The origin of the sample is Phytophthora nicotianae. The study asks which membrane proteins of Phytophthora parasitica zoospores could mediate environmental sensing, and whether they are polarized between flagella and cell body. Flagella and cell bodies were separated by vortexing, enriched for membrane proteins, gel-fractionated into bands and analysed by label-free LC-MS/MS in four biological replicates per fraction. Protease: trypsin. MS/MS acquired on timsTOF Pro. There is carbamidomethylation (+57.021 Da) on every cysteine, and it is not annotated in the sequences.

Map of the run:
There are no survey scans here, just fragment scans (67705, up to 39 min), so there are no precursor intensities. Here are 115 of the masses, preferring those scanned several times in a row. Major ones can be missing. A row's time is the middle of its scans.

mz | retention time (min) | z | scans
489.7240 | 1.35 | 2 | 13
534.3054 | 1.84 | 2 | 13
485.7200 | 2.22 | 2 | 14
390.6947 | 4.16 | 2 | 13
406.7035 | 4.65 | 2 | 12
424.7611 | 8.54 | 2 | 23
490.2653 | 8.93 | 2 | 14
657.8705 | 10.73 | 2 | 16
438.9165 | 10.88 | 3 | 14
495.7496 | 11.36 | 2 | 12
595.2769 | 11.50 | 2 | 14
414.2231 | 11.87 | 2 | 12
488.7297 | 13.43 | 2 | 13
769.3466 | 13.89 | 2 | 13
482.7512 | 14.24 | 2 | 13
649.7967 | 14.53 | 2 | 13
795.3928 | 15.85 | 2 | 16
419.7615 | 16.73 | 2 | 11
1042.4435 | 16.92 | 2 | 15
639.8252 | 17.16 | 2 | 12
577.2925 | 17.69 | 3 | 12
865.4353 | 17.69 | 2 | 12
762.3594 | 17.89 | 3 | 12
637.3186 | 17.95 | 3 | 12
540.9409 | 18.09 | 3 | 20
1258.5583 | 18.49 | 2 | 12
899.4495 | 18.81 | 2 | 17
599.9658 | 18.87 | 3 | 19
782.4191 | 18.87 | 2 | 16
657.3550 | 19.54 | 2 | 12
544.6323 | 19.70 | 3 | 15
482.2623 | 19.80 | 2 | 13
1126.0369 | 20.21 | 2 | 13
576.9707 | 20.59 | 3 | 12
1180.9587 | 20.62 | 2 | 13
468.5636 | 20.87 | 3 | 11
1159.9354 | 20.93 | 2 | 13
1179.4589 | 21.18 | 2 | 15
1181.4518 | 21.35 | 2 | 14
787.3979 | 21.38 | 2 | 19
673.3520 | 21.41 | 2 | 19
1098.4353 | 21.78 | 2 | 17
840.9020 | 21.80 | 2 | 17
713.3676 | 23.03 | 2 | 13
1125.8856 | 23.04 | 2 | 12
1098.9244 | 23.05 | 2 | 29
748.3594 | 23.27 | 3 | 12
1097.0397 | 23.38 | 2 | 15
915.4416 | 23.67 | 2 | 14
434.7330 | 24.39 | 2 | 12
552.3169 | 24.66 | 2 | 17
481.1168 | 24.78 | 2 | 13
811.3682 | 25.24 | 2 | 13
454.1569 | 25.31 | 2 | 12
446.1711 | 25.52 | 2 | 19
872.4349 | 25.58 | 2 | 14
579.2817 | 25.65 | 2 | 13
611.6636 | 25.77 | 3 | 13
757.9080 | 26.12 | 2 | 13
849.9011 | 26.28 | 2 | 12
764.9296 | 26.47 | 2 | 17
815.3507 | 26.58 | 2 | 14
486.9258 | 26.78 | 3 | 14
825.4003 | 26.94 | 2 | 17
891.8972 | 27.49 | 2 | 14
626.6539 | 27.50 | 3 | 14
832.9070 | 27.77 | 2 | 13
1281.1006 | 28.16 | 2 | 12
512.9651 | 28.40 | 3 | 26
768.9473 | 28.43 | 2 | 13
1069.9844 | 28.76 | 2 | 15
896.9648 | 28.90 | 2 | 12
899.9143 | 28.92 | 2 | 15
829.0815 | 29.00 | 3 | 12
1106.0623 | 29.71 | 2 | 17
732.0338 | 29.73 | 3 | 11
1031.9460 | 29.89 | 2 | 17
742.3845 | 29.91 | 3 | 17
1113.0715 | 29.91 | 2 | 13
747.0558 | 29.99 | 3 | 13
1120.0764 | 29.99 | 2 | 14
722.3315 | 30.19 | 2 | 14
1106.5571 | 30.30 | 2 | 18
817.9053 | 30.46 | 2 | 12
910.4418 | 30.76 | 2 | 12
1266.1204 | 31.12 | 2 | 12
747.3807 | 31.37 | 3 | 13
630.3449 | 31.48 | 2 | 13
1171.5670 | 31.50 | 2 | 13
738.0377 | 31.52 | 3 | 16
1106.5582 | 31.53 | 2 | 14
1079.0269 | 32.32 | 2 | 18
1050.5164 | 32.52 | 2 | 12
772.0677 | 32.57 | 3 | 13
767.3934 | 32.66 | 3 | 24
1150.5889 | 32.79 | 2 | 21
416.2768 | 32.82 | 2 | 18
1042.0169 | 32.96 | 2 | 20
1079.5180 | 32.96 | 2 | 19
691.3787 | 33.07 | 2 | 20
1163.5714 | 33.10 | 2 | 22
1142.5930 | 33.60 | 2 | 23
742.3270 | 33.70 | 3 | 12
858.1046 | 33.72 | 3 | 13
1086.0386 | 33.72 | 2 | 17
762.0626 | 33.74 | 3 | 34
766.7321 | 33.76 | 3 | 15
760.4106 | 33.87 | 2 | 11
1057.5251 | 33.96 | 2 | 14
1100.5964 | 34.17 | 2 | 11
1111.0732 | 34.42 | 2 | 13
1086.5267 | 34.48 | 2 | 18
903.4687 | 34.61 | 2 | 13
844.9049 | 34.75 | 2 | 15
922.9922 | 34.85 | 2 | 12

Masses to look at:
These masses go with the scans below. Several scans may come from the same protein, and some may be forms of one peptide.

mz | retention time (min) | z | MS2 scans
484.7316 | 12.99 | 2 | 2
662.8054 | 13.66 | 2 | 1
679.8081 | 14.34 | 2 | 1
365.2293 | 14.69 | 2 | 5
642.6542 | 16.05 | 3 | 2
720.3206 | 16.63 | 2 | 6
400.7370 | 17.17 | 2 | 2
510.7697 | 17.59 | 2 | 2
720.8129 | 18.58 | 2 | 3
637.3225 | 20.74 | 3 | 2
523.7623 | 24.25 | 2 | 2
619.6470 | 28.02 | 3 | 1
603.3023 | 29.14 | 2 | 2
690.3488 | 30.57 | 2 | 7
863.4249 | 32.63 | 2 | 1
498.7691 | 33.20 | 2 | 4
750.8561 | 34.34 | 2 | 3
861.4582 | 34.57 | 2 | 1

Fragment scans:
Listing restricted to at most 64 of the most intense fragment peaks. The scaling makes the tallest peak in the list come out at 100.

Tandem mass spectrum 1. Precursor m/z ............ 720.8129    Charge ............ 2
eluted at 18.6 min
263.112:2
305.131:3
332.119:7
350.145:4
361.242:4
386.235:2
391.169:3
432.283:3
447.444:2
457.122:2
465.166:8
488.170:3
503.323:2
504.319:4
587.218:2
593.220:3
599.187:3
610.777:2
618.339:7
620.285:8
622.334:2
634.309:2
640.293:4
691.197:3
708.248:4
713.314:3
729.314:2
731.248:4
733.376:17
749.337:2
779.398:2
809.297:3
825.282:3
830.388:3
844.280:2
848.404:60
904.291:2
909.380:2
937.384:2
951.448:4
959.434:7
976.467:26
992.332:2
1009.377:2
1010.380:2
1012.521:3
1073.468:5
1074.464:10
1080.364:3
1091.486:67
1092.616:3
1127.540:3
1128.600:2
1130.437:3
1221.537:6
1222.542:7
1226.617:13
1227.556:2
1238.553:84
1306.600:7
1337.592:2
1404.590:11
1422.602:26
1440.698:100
ID: DSFN[Deamidated]QDDDAALTK (confidence 99%)
Peak labels: y3 +LTK 361.242, y4 +A 432.283, y5 +A 503.323, y6 +D 618.339, y7 +D 733.376, y8 +D 848.404, y9 +Q 976.467, y10 +N[Deamidated] 1091.486, y11 +F 1238.553, b4 465.166, b5 +Q 593.220, b6 +D 708.248, b10 1080.364, y8-H2O 830.388, y9-NH3 959.434, y10-H2O 1073.468, y10-NH3 1074.464, y11-NH3 1221.537, y11-H2O++ 610.777, b3-H2O 332.119, y11-NH3 13C 1222.542

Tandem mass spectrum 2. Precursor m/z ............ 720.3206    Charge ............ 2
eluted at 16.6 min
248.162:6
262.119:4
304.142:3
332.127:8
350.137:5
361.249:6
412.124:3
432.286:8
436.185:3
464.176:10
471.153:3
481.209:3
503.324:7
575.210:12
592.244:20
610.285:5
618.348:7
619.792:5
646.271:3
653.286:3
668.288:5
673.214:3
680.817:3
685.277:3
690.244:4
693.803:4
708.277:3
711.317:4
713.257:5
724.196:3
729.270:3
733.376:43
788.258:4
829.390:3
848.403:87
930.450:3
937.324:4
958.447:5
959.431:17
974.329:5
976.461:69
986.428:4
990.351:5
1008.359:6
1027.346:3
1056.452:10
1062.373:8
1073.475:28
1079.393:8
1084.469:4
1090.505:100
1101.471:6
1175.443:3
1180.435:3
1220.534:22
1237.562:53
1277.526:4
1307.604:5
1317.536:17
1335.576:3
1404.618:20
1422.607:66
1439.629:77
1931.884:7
Against scan 1, the neutral mass is about 0.98 Da lighter. Shared peaks include that scan's y3, y4, y5, y6, y7, y8 and y9. Shifted by that mass: scan 1's b4 to 464.176, b5 to 592.244, b10 to 1079.393, y10 to 1090.505, y11 to 1237.562.
ID: DSFNQDDDAALTK (confidence 99%)
Peak labels: y2 +TK 248.162, y3 +L 361.249, y4 +A 432.286, y5 +A 503.324, y6 +D 618.348, y7 +D 733.376, y8 +D 848.403, y9 +Q 976.461, y10 +N 1090.505, y11 +F 1237.562, b3 +DSF 350.137, b4 +N 464.176, b5 +Q 592.244, b8 +DDD 937.324, b9 +A 1008.359, b10 +A 1079.393, y9-H2O 958.447, y9-NH3 959.431, y10-NH3 1073.475, y11-NH3 1220.534, y11-H2O++ 610.285, b3-H2O 332.127, b5-NH3 575.210, b6-NH3 690.244, b9-H2O 990.351, b10-NH3 1062.373, b11-NH3 1175.443, a4 436.185, p-H2O++ 711.317, p 1439.629, FN internal 262.119

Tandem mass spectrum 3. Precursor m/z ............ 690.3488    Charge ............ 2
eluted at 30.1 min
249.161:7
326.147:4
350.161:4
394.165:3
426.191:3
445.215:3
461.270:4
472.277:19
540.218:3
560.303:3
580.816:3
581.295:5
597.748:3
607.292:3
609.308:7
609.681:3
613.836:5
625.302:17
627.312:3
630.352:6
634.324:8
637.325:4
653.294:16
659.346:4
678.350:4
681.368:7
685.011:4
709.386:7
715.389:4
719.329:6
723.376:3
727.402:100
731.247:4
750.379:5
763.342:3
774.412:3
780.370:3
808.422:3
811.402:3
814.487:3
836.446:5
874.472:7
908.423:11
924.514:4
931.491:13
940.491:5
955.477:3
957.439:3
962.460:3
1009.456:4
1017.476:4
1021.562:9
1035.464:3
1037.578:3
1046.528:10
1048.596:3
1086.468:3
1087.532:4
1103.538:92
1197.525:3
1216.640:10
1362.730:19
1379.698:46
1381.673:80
ID: YLGDGFPGTPLDK (confidence 99%)
Peak labels: y4 472.277, y6 +GT 630.352, y7 +P 727.402, y8 +F 874.472, y9 +G 931.491, y10 +D 1046.528, y11 +G 1103.538, y12 +L 1216.640, b6 653.294, b9 +PGT 908.423, y7-H2O 709.386, a2 249.161, a6 625.302, p 1379.698, PGTPLD internal 581.295

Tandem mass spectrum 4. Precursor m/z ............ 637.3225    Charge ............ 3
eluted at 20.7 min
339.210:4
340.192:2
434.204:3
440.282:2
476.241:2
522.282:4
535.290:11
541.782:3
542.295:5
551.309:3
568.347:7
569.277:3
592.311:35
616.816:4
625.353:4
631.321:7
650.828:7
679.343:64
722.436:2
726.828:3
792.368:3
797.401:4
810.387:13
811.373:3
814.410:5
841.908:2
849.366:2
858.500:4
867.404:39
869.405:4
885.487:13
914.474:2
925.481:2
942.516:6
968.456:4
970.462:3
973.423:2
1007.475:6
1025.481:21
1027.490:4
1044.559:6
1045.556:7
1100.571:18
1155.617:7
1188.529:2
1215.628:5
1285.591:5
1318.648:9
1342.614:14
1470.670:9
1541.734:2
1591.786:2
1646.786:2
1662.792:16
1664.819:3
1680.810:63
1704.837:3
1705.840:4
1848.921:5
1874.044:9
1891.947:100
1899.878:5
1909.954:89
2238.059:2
ID: TKPIQGPYGTGMSGPSFGK (confidence 99%)
Peak labels: y5 535.290, y6 +G 592.311, y7 +S 679.343, y8 +M 810.387, y9 +G 867.404, y9++ 434.204, y10 +T 968.456, y11 +G 1025.481, y12 +Y 1188.529, y13 +P 1285.591, y14 +G 1342.614, y15 +Q 1470.670, y17 +PI 1680.810, b4 440.282, b5 +Q 568.347, b8 +GPY 885.487, b9 +G 942.516, b10++ +T 522.282, b11 +G 1100.571, b13 +MS 1318.648, y11-H2O 1007.475, y15-H2O++ 726.828, y17-H2O 1662.792, b9-NH3 925.481, b11-H2O++ 541.782, b13-H2O++ 650.828, b16-H2O 1541.734, p-H2O+++ 631.321, p 1909.954

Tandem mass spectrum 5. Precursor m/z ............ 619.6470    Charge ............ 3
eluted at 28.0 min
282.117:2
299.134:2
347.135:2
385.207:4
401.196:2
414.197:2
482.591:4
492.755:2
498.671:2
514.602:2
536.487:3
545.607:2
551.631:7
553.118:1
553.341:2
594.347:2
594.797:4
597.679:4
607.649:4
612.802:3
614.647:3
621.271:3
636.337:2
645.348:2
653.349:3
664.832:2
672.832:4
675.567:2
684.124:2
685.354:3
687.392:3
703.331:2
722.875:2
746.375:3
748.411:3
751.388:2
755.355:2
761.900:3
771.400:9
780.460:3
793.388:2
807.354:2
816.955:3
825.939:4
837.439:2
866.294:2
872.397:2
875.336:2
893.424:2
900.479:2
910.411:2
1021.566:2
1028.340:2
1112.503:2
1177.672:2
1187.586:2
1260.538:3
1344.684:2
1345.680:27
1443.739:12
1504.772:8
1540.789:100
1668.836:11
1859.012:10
ID: STQPVGTTTFEHWPIR (confidence 65%)
Peak labels: y6 837.439, y7++ +F 492.755, y11 1344.684, y11++ 672.832, y12 +V 1443.739, y13 +P 1540.789, y14 +Q 1668.836, b4 414.197, y13-H2O++ 761.900, y14-H2O++ 825.939, b3-H2O 299.134, b8-NH3 755.355

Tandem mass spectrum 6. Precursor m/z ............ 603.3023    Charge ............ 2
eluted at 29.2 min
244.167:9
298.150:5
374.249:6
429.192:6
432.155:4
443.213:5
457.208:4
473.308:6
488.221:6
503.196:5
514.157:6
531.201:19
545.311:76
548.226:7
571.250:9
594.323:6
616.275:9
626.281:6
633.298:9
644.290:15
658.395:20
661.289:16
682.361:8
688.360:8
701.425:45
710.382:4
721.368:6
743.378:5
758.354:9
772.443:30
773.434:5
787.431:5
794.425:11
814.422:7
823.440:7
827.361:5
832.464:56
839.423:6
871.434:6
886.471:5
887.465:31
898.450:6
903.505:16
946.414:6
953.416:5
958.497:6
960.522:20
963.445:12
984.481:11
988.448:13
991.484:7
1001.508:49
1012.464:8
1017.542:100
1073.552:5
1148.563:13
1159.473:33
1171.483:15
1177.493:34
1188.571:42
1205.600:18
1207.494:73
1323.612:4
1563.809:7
ID: GFNDNLPGFPK (confidence 99%)
Peak labels: y2 +PK 244.167, y5 +PGF 545.311, y6 +L 658.395, y7 +N 772.443, y8 +D 887.465, y9 +N 1001.508, b6 661.289, b7 +P 758.354, y9-NH3 984.481, a6 633.298, p 1205.600, NDNL internal 457.208

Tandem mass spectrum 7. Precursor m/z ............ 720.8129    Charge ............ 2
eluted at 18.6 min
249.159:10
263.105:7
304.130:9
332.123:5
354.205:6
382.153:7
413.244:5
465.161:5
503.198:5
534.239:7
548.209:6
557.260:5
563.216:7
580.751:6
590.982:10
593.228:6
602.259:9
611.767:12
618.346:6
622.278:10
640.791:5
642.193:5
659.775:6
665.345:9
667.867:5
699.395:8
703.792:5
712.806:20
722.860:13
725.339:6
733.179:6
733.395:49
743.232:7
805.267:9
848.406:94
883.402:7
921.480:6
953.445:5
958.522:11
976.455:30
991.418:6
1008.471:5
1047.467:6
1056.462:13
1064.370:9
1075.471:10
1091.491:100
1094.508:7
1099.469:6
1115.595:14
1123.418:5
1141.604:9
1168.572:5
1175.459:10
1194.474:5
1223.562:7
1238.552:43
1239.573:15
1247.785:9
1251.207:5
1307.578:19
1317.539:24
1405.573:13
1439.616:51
Same precursor as scan 1 and at about the same time. Shared peaks include scan 1's b4, b5, y6, y8, y9, y10 and y11.
ID: DSFN[Deamidated]QDDDAALTK (confidence 85%)
Peak labels: y6 618.346, y8 +DD 848.406, y9 +Q 976.455, y10 +N[Deamidated] 1091.491, y11 +F 1238.552, b4 465.161, b5 +Q 593.228, y12-H2O 1307.578, b3-H2O 332.123, b7-H2O 805.267, b11-H2O 1175.459

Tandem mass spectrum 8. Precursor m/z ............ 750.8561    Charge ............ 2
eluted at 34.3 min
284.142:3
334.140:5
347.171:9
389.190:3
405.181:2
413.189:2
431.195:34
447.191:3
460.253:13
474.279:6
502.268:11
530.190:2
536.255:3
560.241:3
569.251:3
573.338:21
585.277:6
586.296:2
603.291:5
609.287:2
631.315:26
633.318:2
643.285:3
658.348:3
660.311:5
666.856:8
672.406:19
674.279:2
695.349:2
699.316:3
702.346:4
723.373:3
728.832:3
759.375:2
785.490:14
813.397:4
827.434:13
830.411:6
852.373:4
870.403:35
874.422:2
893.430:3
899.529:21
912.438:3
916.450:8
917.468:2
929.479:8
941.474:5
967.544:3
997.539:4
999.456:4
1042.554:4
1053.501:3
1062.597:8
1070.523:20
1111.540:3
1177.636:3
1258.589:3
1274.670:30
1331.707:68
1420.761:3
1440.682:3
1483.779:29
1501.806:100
ID: AIM[Oxidation]GLEPVNEPWE (confidence 99%)
Peak labels: y2 +WE 334.140, y3 +P 431.195, y4 +E 560.241, y5 +N 674.279, y7 +PV 870.403, y8 +E 999.456, b4 389.190, b5 +L 502.268, b6 +E 631.315, b8 +PV 827.434, b9 +N 941.474, b10 +E 1070.523, y3-H2O 413.189, b10-NH3 1053.501, a5 474.279, M[Oxidation]GLE internal 447.191

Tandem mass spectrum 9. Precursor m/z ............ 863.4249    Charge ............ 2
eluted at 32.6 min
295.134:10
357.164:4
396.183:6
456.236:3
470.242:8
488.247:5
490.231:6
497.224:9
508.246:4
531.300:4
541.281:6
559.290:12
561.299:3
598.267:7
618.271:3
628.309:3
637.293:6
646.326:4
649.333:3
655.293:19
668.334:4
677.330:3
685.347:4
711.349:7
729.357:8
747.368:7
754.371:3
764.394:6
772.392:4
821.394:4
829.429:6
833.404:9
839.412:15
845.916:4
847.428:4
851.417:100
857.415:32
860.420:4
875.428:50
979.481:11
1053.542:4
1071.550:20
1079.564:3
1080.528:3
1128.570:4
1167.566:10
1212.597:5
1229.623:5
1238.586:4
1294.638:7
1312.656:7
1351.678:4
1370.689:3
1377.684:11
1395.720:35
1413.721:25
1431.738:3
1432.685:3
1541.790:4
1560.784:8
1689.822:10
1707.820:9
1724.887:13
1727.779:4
ID: WTSIASTQPVGTTTFE (confidence 99%)
Peak labels: y2 +FE 295.134, y3 +T 396.183, y4 +T 497.224, y5 +T 598.267, y6 +G 655.293, y7 +V 754.371, y8 +P 851.417, y9 +Q 979.481, y10 +T 1080.528, y11 +S 1167.566, y12 +A 1238.586, y13 +I 1351.678, b4 488.247, b5 +A 559.290, b6 +S 646.326, b7 +T 747.368, b8 +Q 875.428, b10 +PV 1071.550, b11 +G 1128.570, b12 +T 1229.623, b14 +TT 1431.738, y6-H2O 637.293, y8-H2O 833.404, b4-H2O 470.242, b5-H2O 541.281, b6-H2O 628.309, b7-H2O 729.357, b8-H2O 857.415, b10-H2O 1053.542, b12-NH3 1212.597, b13-H2O 1312.656, b14-H2O 1413.721, b15-H2O 1560.784, a8 847.428

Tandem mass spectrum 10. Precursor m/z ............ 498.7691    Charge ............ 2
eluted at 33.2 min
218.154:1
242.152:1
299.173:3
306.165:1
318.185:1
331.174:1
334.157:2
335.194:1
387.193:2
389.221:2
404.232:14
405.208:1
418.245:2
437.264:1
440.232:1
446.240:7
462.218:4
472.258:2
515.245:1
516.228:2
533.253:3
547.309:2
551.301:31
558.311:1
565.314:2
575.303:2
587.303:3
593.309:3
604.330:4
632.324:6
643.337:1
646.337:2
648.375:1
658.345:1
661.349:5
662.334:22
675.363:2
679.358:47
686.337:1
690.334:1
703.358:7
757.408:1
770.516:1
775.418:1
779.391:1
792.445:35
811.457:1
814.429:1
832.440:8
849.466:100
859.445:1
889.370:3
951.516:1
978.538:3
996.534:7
ID: FGLQFWAK (confidence 99%)
Peak labels: y2 +AK 218.154, y3 +W 404.232, y4 +F 551.301, y5 +Q 679.358, y6 +L 792.445, y7 +G 849.466, b3 +FGL 318.185, b4 +Q 446.240, b5 +F 593.309, b6 +W 779.391, y5-NH3 662.334, y6-NH3 775.418, y7-NH3 832.440, b5-H2O 575.303, a4 418.245, a5 565.314, p 996.534, LQ internal 242.152, GLQ internal 299.173, FW internal 334.157, LQF internal 389.221, QFW internal 462.218, QFWA internal 533.253

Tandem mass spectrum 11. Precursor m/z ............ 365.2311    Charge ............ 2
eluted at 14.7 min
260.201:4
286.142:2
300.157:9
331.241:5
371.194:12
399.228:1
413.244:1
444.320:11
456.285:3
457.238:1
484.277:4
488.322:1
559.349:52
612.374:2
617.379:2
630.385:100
ID: VADLALK (confidence 95%)
Peak labels: y2 +LK 260.201, y3 +A 331.241, y4 +L 444.320, y5 +D 559.349, y6 +A 630.385, b3 +VAD 286.142, b4 +L 399.228, y6-H2O 612.374, ADL internal 300.157, ADLA internal 371.194, DLAL internal 413.244

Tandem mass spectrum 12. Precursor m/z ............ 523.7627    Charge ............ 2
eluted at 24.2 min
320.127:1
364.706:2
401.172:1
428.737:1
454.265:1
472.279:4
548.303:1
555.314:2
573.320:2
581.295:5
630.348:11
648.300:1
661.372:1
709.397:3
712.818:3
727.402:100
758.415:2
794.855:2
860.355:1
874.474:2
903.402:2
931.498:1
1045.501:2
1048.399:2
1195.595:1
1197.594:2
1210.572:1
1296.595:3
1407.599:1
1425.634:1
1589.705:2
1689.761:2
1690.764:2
Against scan 3, the neutral mass is about 333.17 Da lighter. The peaks in common include scan 3's y4, y6, y7, y8 and y9. Shifted by that mass: scan 3's b6 to 320.127 (b3 here).
ID: DGFPGTPLDK (confidence 99%)
Peak labels: y4 472.279, y5 +T 573.320, y6 +G 630.348, y7 +P 727.402, y8 +F 874.474, y9 +G 931.498, b3 +DGF 320.127, y4-H2O 454.265, y5-H2O 555.314, y7-H2O 709.397, y8-H2O++ 428.737, PGTPLD internal 581.295

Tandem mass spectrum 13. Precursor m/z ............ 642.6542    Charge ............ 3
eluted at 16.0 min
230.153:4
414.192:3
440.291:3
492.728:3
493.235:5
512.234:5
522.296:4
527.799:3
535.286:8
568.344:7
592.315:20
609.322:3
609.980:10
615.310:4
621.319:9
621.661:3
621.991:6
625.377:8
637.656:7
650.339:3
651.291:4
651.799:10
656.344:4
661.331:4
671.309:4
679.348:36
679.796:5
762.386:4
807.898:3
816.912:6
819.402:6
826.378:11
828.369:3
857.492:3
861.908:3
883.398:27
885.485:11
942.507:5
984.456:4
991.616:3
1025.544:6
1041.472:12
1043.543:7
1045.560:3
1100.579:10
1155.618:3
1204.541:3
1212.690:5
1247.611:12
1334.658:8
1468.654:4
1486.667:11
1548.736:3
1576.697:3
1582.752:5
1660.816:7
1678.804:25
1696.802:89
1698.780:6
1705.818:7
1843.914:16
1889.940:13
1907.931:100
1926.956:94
Compared with scan 4, the neutral mass is about 16.00 Da heavier. Shared peaks include scan 4's b4, b5, b8, b9, b11, y5, y6 and y7. Shifted by that mass: that scan's b13 to 1334.658, y8 to 826.378, y9 to 883.398, y10 to 984.456, y11 to 1041.472.
ID: TKPIQGPYGTGM[Oxidation]SGPSFGK (confidence 99%)
Peak labels: y5 535.286, y6 +G 592.315, y7 +S 679.348, y8 +M[Oxidation] 826.378, y9 +G 883.398, y10 +T 984.456, y10++ 492.728, y11 +G 1041.472, y12 +Y 1204.541, y13++ +P 651.291, y14++ +G 679.796, y15 +Q 1486.667, y17 +PI 1696.802, b2 +TK 230.153, b4 +PI 440.291, b5 +Q 568.344, b6 +G 625.377, b8 +PY 885.485, b9 +G 942.507, b10 +T 1043.543, b11 +G 1100.579, b12 +M[Oxidation] 1247.611, b13 +S 1334.658, b17++ 861.908, y7-H2O 661.331, y9-CH4SO 819.402, y11-H2O++ 512.234, y15-H2O 1468.654, y16-NH3 1582.752, y17-H2O 1678.804, b10-H2O 1025.544, b12-H2O++ 615.310, b17-NH3 1705.818, a8 857.492, p-CH4SO+++ 621.319, PIQGPY internal 656.344

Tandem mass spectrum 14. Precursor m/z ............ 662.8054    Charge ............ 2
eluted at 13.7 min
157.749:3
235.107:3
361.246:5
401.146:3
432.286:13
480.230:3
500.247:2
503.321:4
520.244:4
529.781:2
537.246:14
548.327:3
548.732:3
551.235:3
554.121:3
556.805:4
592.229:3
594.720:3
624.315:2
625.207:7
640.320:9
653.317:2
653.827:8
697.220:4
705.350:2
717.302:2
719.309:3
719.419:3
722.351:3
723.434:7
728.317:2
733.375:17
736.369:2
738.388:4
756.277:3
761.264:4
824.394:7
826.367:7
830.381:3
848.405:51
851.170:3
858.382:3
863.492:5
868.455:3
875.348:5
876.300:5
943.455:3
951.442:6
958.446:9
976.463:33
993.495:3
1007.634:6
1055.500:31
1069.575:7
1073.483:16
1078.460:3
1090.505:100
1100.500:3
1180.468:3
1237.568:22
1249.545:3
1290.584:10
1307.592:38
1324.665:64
Against scan 2, the neutral mass is about 115.03 Da lighter. Shared peaks include scan 2's y3, y4, y5, y7, y8, y9, y10 and y11. Moved by the same mass: scan 2's b3 to 235.107 (b2 here).
ID: SFNQDDDAALTK (confidence 99%)
Peak labels: y3 +LTK 361.246, y4 +A 432.286, y5 +A 503.321, y7 +DD 733.375, y8 +D 848.405, y9 +Q 976.463, y10 +N 1090.505, y11 +F 1237.568, b2 +SF 235.107, y9-H2O 958.446, y10-NH3 1073.483, y10-NH3++ 537.246, b8-NH3 876.300

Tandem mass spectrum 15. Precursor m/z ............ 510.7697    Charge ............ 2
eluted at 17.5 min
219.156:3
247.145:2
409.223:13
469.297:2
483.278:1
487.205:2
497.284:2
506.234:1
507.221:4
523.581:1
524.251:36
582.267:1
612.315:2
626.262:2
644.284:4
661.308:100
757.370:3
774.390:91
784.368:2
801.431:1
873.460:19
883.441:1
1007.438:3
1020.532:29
ID: FVIHDSFR (confidence 80%) / FVLHDSFR (confidence 20%)
Peak labels, taking the likeliest candidate: y3 +SFR 409.223, y4 +D 524.251, y5 +H 661.308, y6 +I 774.390, y7 +V 873.460, b2 +FV 247.145, b4 +IH 497.284, b5 +D 612.315, y4-H2O 506.234, y4-NH3 507.221, y5-NH3 644.284, y6-NH3 757.370, a4 469.297, p 1020.532

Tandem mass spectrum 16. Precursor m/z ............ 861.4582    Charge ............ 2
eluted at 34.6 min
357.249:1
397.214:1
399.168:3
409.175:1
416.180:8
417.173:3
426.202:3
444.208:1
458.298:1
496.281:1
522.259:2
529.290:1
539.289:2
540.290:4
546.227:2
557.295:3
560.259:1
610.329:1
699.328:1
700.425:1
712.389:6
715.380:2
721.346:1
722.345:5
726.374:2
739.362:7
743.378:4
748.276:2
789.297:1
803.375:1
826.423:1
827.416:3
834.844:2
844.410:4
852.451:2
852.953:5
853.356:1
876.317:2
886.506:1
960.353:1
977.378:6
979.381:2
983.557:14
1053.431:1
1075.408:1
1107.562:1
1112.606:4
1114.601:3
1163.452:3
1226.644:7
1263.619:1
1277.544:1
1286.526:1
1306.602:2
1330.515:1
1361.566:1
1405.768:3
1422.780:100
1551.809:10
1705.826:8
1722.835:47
ID: GLEPVNEPWELTPIK (confidence 99%)
Peak labels: y3 +PIK 357.249, y4 +T 458.298, y6 +EL 700.425, y7 +W 886.506, y8 +P 983.557, y9 +E 1112.606, y10 +N 1226.644, y12 +PV 1422.780, y13 +E 1551.809, b4 397.214, b5 +V 496.281, b6 +N 610.329, b7 +E 739.362, b7-H2O 721.346, b7-NH3 722.345, p-H2O++ 852.451, p-NH3++ 852.953

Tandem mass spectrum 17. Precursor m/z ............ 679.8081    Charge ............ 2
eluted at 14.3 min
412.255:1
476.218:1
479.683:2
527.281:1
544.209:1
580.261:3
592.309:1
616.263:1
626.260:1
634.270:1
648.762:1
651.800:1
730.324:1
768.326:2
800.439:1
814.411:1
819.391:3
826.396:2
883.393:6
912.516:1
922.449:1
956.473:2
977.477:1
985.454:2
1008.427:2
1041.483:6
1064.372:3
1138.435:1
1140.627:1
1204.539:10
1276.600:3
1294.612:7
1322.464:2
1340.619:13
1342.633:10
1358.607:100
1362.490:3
Compared with scan 13, the neutral mass is about 567.34 Da lighter. Recurring here: that scan's y6, y8, y9, y11 and y12.
ID: GPYGTGM[Oxidation]SGPSFGK (confidence 85%)
Peak labels: y6 592.309, y8 +M[Oxidation]S 826.396, y9 +G 883.393, y11 +GT 1041.483, y12 +Y 1204.539, b5 476.218, b11 1008.427, y11-CH4SO 977.477, p 1358.607

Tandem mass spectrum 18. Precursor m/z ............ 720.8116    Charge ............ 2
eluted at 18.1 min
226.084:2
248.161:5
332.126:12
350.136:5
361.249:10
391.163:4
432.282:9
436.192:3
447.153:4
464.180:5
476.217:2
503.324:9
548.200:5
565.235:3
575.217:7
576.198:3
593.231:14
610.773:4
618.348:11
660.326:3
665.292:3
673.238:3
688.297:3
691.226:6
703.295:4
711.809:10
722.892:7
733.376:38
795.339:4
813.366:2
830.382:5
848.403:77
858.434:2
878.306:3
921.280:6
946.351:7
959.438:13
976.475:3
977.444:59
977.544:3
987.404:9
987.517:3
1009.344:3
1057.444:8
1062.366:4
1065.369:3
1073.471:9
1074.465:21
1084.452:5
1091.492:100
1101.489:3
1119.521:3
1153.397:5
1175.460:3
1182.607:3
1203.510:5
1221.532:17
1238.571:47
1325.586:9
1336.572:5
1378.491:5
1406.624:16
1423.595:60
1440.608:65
The same precursor as scan 1 and at about the same time. A modification may sit on another residue here, which would move the fragments between the two sites. Shared peaks include scan 1's y3, y4, y5, y6, y7, y8, y10 and y11.
ID: DSFNQ[Deamidated]DDDAALTK (confidence 99%)
Peak labels: y2 +TK 248.161, y3 +L 361.249, y4 +A 432.282, y5 +A 503.324, y6 +D 618.348, y7 +D 733.376, y8 +D 848.403, y9 +Q[Deamidated] 977.444, y10 +N 1091.492, y11 +F 1238.571, y12 +S 1325.586, b3 +DSF 350.136, b4 +N 464.180, b5 +Q[Deamidated] 593.231, b9 1009.344, y8-H2O 830.382, y9-H2O 959.438, y10-H2O 1073.471, y10-NH3 1074.465, y11-NH3 1221.532, y11-H2O++ 610.773, b3-H2O 332.126, b4-NH3 447.153, b5-H2O 575.217, b5-NH3 576.198, b6-NH3 691.226, b8-NH3 921.280, b10-H2O 1062.366, b11-H2O 1175.460, p-H2O++ 711.809, FNQ[Deamidated] internal 391.163

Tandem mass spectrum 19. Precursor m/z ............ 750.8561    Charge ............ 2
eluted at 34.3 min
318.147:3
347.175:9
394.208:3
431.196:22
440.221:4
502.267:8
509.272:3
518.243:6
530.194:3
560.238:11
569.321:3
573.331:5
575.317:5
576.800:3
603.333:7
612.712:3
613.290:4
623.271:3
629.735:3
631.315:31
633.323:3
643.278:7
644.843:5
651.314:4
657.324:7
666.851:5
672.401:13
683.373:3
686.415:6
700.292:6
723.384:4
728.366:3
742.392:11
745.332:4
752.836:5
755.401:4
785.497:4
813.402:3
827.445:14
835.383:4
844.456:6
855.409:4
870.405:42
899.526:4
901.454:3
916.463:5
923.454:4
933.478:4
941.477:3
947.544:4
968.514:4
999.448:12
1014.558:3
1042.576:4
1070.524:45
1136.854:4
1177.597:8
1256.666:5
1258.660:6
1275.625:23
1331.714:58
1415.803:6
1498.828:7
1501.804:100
The same precursor as scan 8 and at about the same time. The peaks in common include that scan's b6, b8, b9, b10, y3, y4, y7 and y8.
ID: AIM[Oxidation]GLEPVNEPWE (confidence 99%)
Peak labels: y3 +PWE 431.196, y4 +E 560.238, y7 +PVN 870.405, y8 +E 999.448, b5 502.267, b6 +E 631.315, b7 +P 728.366, b8 +V 827.445, b9 +N 941.477, b10 +E 1070.524, IM[Oxidation]G internal 318.147

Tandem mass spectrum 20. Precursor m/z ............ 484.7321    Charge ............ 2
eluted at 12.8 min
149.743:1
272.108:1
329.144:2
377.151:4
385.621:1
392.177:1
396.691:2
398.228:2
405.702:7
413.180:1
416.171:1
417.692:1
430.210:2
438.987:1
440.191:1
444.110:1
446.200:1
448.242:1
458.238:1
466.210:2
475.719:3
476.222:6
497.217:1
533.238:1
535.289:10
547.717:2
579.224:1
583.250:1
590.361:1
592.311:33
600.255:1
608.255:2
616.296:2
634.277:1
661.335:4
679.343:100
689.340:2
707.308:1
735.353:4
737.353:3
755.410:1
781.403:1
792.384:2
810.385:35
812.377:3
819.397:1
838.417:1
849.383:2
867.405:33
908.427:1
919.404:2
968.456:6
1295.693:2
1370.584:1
Against scan 4, this peptide measures about 941.50 Da lighter. Shared peaks include that scan's y5, y6, y7, y8 and y9. Moved by the same mass: scan 4's b13 to 377.151 (b4 here).
ID: TGMSGPSFGK (confidence 99%)
Peak labels: y5 535.289, y6 +G 592.311, y7 +S 679.343, y8 +M 810.385, y9 +G 867.405, b4 377.151, y7-H2O 661.335, y8-H2O++ 396.691, b3-H2O 272.108, p-NH3++ 476.222, p 968.456, SGPS internal 329.144

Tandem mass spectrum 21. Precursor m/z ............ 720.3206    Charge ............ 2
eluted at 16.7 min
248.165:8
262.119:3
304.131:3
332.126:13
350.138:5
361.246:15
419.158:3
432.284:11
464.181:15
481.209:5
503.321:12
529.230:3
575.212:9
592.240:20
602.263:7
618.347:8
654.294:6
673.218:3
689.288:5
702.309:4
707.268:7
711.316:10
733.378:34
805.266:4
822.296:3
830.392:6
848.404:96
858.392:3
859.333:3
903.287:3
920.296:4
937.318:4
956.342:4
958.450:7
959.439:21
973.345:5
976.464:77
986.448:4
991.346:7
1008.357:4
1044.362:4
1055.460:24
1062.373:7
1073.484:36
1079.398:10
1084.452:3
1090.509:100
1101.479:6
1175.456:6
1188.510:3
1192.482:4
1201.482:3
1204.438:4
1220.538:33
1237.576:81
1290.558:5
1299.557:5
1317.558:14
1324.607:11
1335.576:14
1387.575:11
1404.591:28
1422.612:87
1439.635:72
Same precursor as scan 2 and at about the same time. Recurring here: that scan's y4, y5, y6, y7, y8, y9, y10 and y11.
ID: DSFNQDDDAALTK (confidence 99%)
Peak labels: y2 +TK 248.165, y3 +L 361.246, y4 +A 432.284, y5 +A 503.321, y6 +D 618.347, y7 +D 733.378, y8 +D 848.404, y9 +Q 976.464, y10 +N 1090.509, y11 +F 1237.576, y12 +S 1324.607, b3 +DSF 350.138, b4 +N 464.181, b5 +Q 592.240, b6 +D 707.268, b7 +D 822.296, b8 +D 937.318, b9 +A 1008.357, b10 +A 1079.398, b11 +L 1192.482, y8-H2O 830.392, y9-H2O 958.450, y9-NH3 959.439, y10-NH3 1073.484, y11-NH3 1220.538, y12-NH3++ 654.294, b3-H2O 332.126, b5-NH3 575.212, b7-NH3 805.266, b8-NH3 920.296, b10-NH3 1062.373, b11-NH3 1175.456, p-H2O++ 711.316, p 1439.635, FN internal 262.119

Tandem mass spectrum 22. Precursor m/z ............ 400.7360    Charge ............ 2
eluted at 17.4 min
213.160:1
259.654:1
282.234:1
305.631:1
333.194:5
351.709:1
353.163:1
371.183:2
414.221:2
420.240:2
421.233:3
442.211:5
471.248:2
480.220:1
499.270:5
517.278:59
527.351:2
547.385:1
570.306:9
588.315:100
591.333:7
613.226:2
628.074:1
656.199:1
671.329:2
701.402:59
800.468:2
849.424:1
ID: VLAPSWK (confidence 95%)
Peak labels: y2 +WK 333.194, y4 +PS 517.278, y5 +A 588.315, y6 +L 701.402, b2 +VL 213.160, y4-H2O 499.270, y5-H2O 570.306, p 800.468, APSW internal 442.211

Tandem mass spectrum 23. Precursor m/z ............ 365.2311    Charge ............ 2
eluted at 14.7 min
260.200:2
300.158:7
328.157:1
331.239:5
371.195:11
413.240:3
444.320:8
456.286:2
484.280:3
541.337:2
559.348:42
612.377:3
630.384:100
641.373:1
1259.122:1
The same precursor as scan 11 and at about the same time. Recurring here: that scan's y2, y3, y4, y5 and y6.
ID: VADLALK (confidence 98%)
Peak labels: y2 +LK 260.200, y3 +A 331.239, y4 +L 444.320, y5 +D 559.348, y6 +A 630.384, y5-H2O 541.337, y6-H2O 612.377, ADL internal 300.158, ADLA internal 371.195, DLAL internal 413.240

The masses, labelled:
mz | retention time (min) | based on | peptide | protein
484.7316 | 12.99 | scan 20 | TGMSGPSFGK | Glucose-6-phosphate 1-epimerase (A0A0W8DDR4)
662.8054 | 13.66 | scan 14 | SFNQDDDAALTK | Glucose-6-phosphate 1-epimerase (A0A0W8DDR4)
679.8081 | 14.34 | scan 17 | GPYGTGM[Oxidation]SGPSFGK | Glucose-6-phosphate 1-epimerase (A0A0W8DDR4)
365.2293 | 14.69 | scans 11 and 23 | VADLALK | Glucose-6-phosphate 1-epimerase (A0A0W8DDR4)
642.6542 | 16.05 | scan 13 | TKPIQGPYGTGM[Oxidation]SGPSFGK | Glucose-6-phosphate 1-epimerase (A0A0W8DDR4)
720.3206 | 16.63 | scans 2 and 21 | DSFNQDDDAALTK | Glucose-6-phosphate 1-epimerase (A0A0W8DDR4)
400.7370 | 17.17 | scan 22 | VLAPSWK | Glucose-6-phosphate 1-epimerase (A0A0W8DDR4)
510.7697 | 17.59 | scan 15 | FVIHDSFR (I or L uncertain) | Glucose-6-phosphate 1-epimerase (A0A0W8DDR4)
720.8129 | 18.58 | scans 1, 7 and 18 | DSFNQ[Deamidated]DDDAALTK | Glucose-6-phosphate 1-epimerase (A0A0W8DDR4)
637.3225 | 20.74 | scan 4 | TKPIQGPYGTGMSGPSFGK | Glucose-6-phosphate 1-epimerase (A0A0W8DDR4)
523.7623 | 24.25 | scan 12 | DGFPGTPLDK | Glucose-6-phosphate 1-epimerase (A0A0W8DDR4)
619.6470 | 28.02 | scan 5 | STQPVGTTTFEHWPIR (uncertain) | Glucose-6-phosphate 1-epimerase (A0A0W8DDR4), if the peptide is right
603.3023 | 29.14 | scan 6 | GFNDNLPGFPK | Glucose-6-phosphate 1-epimerase (A0A0W8DDR4)
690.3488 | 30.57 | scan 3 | YLGDGFPGTPLDK | Glucose-6-phosphate 1-epimerase (A0A0W8DDR4)
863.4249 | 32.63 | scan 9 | WTSIASTQPVGTTTFE | Glucose-6-phosphate 1-epimerase (A0A0W8DDR4)
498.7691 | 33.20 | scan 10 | FGLQFWAK | Glucose-6-phosphate 1-epimerase (A0A0W8DDR4)
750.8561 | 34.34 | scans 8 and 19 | AIM[Oxidation]GLEPVNEPWE | Glucose-6-phosphate 1-epimerase (A0A0W8DDR4)
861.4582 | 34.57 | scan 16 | GLEPVNEPWELTPIK | Glucose-6-phosphate 1-epimerase (A0A0W8DDR4)

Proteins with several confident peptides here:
- Scans 1, 2, 3, 4, 6, 7, 8, 9, 10, 11, 12, 13, 14, 15, 16, 17, 18, 19, 20, 21, 22 and 23: 15 peptides of Glucose-6-phosphate 1-epimerase (AM588_10007582, A0A0W8DDR4). These scans cover residues 245-251, 281-296, 343-360, 375-397, 463-473, 487-518 and 525-537 of its 750 residues. Scan 5 may belong here too.